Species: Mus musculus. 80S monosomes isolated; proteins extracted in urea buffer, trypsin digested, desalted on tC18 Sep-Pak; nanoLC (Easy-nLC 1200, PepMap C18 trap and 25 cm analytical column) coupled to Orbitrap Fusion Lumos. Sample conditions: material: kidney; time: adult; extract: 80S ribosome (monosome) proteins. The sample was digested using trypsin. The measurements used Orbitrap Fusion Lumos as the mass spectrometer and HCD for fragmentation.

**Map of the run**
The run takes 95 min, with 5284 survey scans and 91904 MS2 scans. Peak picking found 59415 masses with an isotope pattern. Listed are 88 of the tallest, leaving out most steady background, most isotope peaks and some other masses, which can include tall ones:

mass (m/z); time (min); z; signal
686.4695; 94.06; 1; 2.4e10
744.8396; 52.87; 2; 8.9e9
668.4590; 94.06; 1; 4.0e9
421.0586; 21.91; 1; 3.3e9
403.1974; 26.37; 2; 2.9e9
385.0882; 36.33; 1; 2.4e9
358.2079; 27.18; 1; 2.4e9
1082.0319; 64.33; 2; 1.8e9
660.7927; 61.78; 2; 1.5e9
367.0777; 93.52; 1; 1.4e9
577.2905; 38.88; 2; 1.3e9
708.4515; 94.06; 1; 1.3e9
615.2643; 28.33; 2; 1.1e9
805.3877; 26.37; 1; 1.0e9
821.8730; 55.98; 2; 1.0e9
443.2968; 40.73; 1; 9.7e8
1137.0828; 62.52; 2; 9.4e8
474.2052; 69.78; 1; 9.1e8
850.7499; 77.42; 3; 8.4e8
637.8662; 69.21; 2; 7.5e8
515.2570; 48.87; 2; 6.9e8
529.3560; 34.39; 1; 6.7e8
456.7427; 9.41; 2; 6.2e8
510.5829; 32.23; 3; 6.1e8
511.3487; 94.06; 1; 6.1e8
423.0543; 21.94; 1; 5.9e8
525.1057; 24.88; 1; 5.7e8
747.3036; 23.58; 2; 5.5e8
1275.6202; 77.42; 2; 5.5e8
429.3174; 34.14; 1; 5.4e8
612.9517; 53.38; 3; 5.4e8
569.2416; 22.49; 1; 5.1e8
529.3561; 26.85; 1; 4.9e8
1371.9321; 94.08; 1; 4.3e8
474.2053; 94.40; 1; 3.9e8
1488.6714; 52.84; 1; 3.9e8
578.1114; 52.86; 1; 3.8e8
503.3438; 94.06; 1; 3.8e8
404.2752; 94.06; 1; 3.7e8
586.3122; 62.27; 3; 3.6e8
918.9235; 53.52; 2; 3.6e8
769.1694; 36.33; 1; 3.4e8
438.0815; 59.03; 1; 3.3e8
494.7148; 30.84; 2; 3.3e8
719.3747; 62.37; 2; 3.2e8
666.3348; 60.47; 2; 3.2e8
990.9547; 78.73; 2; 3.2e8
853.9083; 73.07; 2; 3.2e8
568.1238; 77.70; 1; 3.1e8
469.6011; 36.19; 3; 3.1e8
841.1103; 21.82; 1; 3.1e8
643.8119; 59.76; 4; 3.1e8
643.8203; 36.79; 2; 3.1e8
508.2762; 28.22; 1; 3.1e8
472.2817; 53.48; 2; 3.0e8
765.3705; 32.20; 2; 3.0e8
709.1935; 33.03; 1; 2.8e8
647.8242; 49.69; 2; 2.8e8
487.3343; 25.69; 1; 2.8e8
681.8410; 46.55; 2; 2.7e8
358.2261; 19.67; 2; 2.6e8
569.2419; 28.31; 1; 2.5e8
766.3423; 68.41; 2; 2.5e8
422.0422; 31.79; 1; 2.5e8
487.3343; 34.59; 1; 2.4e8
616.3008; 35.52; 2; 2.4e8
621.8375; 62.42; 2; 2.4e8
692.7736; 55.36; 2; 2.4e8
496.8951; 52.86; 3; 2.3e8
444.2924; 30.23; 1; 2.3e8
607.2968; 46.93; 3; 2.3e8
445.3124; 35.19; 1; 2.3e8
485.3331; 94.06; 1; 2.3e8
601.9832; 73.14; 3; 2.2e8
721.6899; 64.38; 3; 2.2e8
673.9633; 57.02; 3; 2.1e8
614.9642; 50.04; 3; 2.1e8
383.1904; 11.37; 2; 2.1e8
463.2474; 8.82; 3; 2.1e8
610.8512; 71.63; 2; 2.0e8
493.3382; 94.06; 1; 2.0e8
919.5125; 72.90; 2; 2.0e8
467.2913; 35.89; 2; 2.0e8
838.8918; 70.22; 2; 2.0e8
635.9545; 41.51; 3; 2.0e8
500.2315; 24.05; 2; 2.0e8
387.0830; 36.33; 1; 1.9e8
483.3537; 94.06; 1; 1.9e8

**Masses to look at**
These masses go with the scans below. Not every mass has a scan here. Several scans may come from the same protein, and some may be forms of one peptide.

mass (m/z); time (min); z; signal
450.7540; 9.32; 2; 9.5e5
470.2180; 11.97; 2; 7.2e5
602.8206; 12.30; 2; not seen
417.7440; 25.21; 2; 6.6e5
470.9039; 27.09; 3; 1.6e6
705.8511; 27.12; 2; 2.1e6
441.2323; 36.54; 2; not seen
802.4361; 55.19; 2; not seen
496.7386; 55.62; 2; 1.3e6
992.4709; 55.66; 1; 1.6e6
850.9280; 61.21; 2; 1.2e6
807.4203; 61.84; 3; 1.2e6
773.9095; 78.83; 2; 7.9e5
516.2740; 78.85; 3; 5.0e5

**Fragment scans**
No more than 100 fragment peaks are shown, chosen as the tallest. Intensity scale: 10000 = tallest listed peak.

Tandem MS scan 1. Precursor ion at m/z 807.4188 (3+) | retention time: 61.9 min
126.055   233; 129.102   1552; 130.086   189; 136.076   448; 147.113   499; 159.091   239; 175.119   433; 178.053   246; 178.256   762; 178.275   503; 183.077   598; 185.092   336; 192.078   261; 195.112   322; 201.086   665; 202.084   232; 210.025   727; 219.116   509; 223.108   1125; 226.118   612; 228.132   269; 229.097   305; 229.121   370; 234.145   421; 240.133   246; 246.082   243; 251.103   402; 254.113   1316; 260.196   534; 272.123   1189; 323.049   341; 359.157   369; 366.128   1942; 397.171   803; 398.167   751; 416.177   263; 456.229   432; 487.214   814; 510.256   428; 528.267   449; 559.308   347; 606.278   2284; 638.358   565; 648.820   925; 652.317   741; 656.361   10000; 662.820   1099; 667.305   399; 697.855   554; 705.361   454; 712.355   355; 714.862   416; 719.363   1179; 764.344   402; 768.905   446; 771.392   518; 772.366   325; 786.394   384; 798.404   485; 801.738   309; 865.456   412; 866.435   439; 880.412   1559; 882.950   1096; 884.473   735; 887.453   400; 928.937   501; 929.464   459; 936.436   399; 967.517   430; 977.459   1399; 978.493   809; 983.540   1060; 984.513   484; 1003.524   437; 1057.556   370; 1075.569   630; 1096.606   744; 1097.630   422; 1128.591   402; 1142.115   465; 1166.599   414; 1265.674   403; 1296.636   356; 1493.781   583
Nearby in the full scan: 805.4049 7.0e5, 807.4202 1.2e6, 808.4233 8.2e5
Possible peptides:
- (ac)-ASASGAMAKHEQILVLDPPSDLK 99%
From: Vesicle-associated membrane protein-associated protein A (Vapa, Q9WV55)
Ion assignments:
147.113 y1
260.196 y2
559.308 y5
656.361 y6
771.392 y7
884.473 y8
983.540 y9
967.517 y17^2
201.086 b2
272.123 b3
359.157 b4
416.177 b5
487.214 b6
606.278 b12^2
662.820 b13^2
719.363 b14^2
882.950 b17^2
129.102 y1-H2O
130.086 y1-NH3
638.358 y6-H2O
183.077 b2-H2O
254.113 b3-H2O
398.167 b5-H2O
936.436 b10-H2O
801.738 prec-NH3^3
185.092 int PS
195.112 int PP
397.171 int DPPS
510.256 int PPSDL

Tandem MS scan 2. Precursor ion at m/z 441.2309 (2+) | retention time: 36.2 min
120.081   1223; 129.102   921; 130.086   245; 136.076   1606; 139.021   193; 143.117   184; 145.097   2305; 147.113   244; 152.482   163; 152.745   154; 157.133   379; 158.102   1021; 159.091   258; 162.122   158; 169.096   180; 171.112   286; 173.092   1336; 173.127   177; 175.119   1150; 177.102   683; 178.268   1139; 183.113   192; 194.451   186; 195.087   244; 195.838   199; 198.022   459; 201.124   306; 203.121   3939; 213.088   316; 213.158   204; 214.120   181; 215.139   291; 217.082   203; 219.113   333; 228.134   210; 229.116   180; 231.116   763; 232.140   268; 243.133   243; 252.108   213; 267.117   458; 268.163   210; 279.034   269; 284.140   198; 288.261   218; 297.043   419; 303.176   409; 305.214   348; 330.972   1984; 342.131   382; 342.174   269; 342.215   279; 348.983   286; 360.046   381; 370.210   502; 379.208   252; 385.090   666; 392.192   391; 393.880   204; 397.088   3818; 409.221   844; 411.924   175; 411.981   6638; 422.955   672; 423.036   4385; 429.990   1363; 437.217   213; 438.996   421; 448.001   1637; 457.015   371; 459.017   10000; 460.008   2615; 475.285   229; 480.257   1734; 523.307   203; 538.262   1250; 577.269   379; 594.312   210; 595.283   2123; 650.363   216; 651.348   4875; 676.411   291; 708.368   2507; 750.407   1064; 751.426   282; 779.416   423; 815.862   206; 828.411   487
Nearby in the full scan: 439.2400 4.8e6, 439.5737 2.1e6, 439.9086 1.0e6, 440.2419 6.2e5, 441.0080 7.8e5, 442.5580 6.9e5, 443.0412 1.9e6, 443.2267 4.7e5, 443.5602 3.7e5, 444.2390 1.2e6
Possible peptides:
- MVLEYAR 85%
- TALDTFGR picked at isotope +1 5%
From: Beta-hexosaminidase subunit beta (Hexb, P20060)
Ion assignments, taking the likeliest candidate:
175.119 y1
409.221 y3
538.262 y4
651.348 y5
231.116 b2
392.192 y3-NH3
203.121 a2
136.076 immonium Y

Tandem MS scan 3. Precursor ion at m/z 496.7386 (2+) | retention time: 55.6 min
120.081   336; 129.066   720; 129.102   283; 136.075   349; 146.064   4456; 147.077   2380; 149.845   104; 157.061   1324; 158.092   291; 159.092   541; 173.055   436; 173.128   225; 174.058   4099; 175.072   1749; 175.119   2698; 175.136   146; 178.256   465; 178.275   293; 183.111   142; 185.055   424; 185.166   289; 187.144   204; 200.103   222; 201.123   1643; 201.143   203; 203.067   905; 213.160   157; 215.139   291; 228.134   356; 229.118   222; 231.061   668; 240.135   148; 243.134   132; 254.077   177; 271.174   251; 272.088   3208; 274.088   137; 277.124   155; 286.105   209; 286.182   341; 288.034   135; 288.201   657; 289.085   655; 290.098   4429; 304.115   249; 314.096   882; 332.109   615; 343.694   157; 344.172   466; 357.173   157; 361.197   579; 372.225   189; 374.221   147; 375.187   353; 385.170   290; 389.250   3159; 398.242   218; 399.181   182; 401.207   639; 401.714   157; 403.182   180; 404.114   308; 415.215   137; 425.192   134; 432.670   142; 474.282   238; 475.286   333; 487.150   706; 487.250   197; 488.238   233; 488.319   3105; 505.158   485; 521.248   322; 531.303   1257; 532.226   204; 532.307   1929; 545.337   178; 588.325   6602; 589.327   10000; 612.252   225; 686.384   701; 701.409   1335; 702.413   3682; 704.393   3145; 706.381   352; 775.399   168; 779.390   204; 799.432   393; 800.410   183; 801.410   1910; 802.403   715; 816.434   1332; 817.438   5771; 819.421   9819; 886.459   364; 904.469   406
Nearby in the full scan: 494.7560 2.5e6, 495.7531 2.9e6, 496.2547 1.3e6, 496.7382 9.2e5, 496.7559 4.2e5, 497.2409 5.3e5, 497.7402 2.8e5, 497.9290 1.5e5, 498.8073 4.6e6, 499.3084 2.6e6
Possible peptides:
- (ac)-MDESSILR 98%
From: non-specific serine/threonine protein kinase (Mast4, A0A668KMA1)
Ion assignments:
175.119 y1
288.201 y2
488.319 y4
704.393 y6
819.421 y7
174.058 b1
289.085 b2
505.158 b4
158.092 y1-NH3
271.174 y2-NH3
686.384 y6-H2O
343.694 y6-H2O^2
801.410 y7-H2O
401.207 y7-H2O^2
487.150 b4-H2O
146.064 a1
286.105 int ESS-H2O
304.115 int ESS
314.096 int DES-H2O
332.109 int DES
Probable second peptide in the scan: SSDLGGLWR, 2+, precursor 495.75. Ions: b2 175.072, b3 290.098, y2 361.197, b4 403.182, y3 474.282, y4 531.303, y5 588.325, y6 701.409, y7 816.434

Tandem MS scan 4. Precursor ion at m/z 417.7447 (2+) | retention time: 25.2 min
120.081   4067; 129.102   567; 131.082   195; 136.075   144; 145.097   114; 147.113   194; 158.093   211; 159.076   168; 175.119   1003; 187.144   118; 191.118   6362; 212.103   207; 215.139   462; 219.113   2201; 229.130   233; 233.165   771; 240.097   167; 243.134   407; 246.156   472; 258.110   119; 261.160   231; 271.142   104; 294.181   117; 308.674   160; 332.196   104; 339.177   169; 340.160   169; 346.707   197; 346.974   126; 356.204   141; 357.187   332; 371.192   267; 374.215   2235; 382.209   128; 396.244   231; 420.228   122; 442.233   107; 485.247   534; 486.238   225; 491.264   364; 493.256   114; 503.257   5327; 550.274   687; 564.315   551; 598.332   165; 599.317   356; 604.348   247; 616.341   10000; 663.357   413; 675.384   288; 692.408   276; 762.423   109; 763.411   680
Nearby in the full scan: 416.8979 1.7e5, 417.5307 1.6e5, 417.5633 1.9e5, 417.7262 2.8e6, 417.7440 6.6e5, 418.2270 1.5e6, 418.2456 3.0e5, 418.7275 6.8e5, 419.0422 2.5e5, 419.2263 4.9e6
Possible peptides:
- FLISQAR 90%
From: Condensin-2 complex subunit D3 (Ncapd3, Q6ZQK0)
Ion assignments:
175.119 y1
246.156 y2
374.215 y3
261.160 b2
158.093 y1-NH3
229.130 y2-NH3
356.204 y3-H2O
357.187 y3-NH3
233.165 a2
120.081 immonium F
Probable second peptide in the scan: ASALAC(cam)LK, 2+, precursor 417.23. Ions: y1 147.113, b2 159.076, y3 420.228, y4 491.264, y5 604.348, y6 675.384, y7 762.423

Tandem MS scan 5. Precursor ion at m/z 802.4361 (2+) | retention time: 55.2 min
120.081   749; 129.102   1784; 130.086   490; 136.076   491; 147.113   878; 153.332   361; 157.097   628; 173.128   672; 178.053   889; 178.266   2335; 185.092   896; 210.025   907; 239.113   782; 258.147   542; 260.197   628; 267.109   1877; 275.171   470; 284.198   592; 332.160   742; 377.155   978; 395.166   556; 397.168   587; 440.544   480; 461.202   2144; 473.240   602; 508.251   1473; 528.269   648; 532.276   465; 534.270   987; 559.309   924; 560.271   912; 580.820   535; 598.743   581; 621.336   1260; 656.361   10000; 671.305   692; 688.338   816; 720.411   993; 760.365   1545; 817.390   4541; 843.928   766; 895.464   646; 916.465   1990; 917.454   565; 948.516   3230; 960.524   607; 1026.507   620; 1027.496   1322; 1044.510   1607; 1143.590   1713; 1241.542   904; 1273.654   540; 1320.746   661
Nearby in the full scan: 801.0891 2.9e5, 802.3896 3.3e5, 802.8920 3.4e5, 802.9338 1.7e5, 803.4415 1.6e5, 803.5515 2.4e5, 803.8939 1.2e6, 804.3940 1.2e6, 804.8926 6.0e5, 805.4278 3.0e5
Against scan 1, the neutral mass is about 816.38 Da lighter. Recurring here: that scan's y1, y2, y5 and y6.
Possible peptides:
- HEQILVLDPPSDLK 99%
From: Vesicle-associated membrane protein-associated protein A (Vapa, Q9WV55)
Ion assignments:
147.113 y1
260.197 y2
559.309 y5
656.361 y6
267.109 b2
395.166 b3
508.251 b4
621.336 b5
720.411 b6
948.516 b8
129.102 y1-H2O
130.086 y1-NH3
1320.746 y12-NH3
377.155 b3-H2O
239.113 a2
Probable second peptide in the scan: SPFEVQVGPEAGMQK, 2+, precursor 802.39. Ions: b2 185.092, y2 275.171, b3 332.160, b4 461.202, y5 534.270, b5 560.271, y7 760.365, y8 817.390, y10 1044.510, y11 1143.590

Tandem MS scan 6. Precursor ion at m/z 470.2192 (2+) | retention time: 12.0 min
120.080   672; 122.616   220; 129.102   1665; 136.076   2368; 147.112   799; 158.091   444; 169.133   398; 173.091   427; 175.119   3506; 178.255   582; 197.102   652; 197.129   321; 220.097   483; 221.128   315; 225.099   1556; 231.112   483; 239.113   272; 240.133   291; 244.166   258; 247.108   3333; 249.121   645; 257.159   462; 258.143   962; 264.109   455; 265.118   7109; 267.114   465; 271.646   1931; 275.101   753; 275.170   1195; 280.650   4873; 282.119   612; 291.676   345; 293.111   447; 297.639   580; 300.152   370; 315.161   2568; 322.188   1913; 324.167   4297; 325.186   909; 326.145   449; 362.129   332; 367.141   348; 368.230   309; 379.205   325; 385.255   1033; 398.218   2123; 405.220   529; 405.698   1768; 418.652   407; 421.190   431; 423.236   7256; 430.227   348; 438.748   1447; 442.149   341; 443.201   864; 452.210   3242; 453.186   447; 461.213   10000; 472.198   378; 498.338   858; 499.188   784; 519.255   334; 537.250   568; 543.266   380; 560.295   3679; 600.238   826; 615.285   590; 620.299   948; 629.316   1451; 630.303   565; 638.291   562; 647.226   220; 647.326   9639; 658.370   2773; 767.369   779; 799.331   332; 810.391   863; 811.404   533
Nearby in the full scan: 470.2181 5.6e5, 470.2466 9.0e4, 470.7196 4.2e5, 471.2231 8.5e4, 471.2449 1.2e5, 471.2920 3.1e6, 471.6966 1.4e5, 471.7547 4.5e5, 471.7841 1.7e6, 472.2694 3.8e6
Possible peptides:
- EYSHTFR 99%
From: Small ribosomal subunit protein mS39 (Ptcd3, Q14C51)
Ion assignments:
175.119 y1
322.188 y2
423.236 y3
560.295 y4
280.650 y4^2
647.326 y5
324.167 y5^2
810.391 y6
405.698 y6^2
293.111 b2
158.091 y1-NH3
543.266 y4-NH3
271.646 y4-H2O^2
629.316 y5-H2O
630.303 y5-NH3
315.161 y5-H2O^2
275.101 b2-H2O
600.238 b5-H2O
265.118 a2
461.213 prec-H2O^2
197.102 int SH-CO
221.128 int TF-CO
225.099 int SH
231.112 int TF-H2O
239.113 int HT
249.121 int TF
326.145 int SHT
120.080 immonium F
136.076 immonium Y

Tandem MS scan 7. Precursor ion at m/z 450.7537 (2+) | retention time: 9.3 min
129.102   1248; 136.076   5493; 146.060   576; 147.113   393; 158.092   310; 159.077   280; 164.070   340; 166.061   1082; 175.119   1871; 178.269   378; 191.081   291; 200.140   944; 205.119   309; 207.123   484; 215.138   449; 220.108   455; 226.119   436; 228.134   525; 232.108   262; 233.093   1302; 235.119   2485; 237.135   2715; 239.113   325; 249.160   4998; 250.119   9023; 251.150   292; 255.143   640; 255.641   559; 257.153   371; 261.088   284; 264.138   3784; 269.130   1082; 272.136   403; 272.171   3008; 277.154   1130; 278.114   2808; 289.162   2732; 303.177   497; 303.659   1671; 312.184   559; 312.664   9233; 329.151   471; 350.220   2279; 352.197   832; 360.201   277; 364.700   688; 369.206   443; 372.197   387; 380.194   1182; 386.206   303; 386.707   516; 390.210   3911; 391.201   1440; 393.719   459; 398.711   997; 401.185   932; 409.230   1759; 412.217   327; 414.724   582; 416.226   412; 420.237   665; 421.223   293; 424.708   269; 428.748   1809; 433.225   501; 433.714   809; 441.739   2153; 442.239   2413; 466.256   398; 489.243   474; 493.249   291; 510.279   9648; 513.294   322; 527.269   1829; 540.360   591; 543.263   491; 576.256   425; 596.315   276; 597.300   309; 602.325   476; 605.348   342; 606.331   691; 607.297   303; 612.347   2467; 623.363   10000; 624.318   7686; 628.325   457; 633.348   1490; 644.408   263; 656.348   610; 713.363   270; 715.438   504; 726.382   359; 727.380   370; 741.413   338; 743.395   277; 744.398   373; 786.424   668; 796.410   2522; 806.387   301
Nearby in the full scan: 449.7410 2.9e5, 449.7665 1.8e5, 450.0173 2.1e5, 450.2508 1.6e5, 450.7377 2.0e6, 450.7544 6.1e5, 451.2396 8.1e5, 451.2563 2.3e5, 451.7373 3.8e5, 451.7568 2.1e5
Possible peptides:
- NLIRDNR 60%
Ion assignments:
175.119 y1
289.162 y2
228.134 b2
249.160 b4^2
612.347 b5
726.382 b6
158.092 y1-NH3
272.136 y2-NH3
543.263 y4-NH3
656.348 y5-NH3
200.140 a2
442.239 prec-NH3^2

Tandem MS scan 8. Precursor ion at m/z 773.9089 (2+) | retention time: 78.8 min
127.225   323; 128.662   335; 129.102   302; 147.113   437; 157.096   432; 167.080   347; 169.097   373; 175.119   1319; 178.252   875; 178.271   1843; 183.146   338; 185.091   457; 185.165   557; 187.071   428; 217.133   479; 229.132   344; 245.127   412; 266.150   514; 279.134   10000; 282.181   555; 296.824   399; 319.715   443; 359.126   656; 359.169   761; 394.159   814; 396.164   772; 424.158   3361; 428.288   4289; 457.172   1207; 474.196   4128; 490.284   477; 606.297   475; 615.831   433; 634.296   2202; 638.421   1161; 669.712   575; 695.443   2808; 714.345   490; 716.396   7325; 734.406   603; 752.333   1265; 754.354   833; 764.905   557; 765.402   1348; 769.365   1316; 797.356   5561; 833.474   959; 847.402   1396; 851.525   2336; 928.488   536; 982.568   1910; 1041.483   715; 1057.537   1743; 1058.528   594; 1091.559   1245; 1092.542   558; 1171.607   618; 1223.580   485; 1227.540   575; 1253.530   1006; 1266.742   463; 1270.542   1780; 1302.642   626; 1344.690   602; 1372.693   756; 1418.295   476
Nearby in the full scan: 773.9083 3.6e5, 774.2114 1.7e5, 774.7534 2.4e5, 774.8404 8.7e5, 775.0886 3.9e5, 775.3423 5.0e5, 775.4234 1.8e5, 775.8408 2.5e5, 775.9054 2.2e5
Possible peptides:
- DALREEVLMLMAR 99%
From: Small ribosomal subunit protein mS39 (Ptcd3, Q14C51)
Ion assignments:
175.119 y1
490.284 y4
734.406 y6
833.474 y7
1091.559 y9
716.396 y12^2
187.071 b2
714.345 b6
1057.537 b9
1372.693 b12
229.132 y2-NH3
764.905 prec-H2O^2
765.402 prec-NH3^2
Probable second peptide in the scan: IVSWSQAGVEPSVMGVGPIPAIK, 3+, precursor 774.75. Ions: y1 147.113, y4 428.288, y6 638.421, y7 695.443, b9 928.488

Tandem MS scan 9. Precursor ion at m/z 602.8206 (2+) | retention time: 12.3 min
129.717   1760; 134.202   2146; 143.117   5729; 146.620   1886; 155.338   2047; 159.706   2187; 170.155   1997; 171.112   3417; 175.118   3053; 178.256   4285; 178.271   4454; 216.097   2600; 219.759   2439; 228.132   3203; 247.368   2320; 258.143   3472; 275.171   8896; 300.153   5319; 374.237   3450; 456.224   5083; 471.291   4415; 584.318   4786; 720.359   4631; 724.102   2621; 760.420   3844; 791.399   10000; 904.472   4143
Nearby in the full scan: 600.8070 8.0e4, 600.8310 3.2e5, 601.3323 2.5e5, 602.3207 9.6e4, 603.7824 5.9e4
Possible peptides:
- GIEIAKENSSR picked at isotope +1 99%
From: L-2-hydroxyglutarate dehydrogenase, mitochondrial (L2hgdh, Q91YP0)
Ion assignments:
175.118 y1
720.359 y6
791.399 y7
904.472 y8
171.112 b2
300.153 b3
143.117 a2

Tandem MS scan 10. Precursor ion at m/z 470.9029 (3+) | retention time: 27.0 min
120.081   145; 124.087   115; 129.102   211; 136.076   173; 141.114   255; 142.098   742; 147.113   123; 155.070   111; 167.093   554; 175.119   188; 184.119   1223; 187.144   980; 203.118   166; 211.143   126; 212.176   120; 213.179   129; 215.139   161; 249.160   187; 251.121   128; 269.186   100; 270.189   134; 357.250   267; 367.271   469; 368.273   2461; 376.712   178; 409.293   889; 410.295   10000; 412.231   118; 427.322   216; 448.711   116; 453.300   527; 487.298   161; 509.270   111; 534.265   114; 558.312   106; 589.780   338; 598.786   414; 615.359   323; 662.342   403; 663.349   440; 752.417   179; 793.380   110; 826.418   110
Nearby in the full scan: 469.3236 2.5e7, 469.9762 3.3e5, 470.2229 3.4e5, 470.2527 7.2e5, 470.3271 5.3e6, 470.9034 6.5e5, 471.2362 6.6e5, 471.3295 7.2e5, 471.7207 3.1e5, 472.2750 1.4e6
Possible peptides:
- TLEEDAHQQIAR 90%
From: Phenazine biosynthesis-like domain-containing protein 1 (Pbld1, Q9DCG6)
Ion assignments:
175.119 y1
487.298 y4
615.359 y5
752.417 y6
376.712 y6^2
412.231 y7^2
534.265 y9^2
598.786 y10^2
215.139 b2
589.780 y10-H2O^2
187.144 a2

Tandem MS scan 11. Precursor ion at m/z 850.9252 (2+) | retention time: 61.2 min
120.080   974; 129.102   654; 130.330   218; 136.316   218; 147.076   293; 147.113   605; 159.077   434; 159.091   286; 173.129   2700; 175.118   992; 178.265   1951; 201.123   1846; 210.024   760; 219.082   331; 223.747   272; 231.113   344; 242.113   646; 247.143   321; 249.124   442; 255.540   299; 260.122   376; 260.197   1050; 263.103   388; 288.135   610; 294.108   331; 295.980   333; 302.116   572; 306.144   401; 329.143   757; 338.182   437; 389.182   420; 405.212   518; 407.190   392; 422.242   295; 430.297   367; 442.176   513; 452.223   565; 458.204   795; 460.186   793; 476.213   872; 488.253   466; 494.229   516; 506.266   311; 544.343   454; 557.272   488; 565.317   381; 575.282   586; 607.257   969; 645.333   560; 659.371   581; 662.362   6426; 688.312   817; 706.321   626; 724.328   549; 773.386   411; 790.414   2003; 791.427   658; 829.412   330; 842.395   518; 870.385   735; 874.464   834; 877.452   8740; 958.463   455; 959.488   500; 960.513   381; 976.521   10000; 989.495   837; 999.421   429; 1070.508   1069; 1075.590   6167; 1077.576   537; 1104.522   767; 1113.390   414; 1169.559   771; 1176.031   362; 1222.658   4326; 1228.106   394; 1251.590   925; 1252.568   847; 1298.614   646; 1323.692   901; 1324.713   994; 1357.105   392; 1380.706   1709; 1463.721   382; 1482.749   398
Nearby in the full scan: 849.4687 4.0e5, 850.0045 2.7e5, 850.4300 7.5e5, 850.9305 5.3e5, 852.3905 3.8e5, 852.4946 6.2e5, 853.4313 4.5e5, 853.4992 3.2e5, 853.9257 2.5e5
Possible peptides: no reliable match
Some peaks fit a peptide that may have been co-isolated: SIVNNGHSFNVEFDDSQDNAVLK, 3+, precursor 850.40. Ions: y1 147.113, b2 201.123, y2 260.197, y5 544.343, y6 659.371, y8 874.464, y9 989.495, b10 1070.508, y10 1104.522, y11 1251.590, b12 1298.614

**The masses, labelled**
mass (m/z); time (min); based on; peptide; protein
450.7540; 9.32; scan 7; NLIRDNR (uncertain); -
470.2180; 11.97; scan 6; EYSHTFR; Ptcd3
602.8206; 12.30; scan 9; GIEIAKENSSR picked at isotope +1; L2hgdh
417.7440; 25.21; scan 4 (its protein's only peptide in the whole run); FLISQAR; Ncapd3 (rests on one peptide)
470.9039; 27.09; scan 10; TLEEDAHQQIAR; Pbld1
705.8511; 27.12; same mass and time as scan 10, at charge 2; TLEEDAHQQIAR; Pbld1
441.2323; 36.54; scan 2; MVLEYAR; Hexb
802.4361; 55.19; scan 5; HEQILVLDPPSDLK; Vapa
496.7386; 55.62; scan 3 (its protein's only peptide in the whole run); (ac)-MDESSILR; Mast4 (rests on one peptide)
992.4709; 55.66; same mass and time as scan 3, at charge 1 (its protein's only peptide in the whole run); (ac)-MDESSILR; Mast4 (rests on one peptide)
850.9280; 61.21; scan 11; not assigned; -
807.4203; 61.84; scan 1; (ac)-ASASGAMAKHEQILVLDPPSDLK; Vapa
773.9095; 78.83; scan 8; DALREEVLMLMAR; Ptcd3
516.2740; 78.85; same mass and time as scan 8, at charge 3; DALREEVLMLMAR; Ptcd3

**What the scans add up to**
- Scans 1 and 5: 2 peptides of Vesicle-associated membrane protein-associated protein A (Vapa, Q9WV55). These scans cover residues 2-24 of its 249 residues.
- Scans 6 and 8: 2 peptides of Small ribosomal subunit protein mS39 (Ptcd3, Q14C51). These scans cover residues 518-537 of its 685 residues.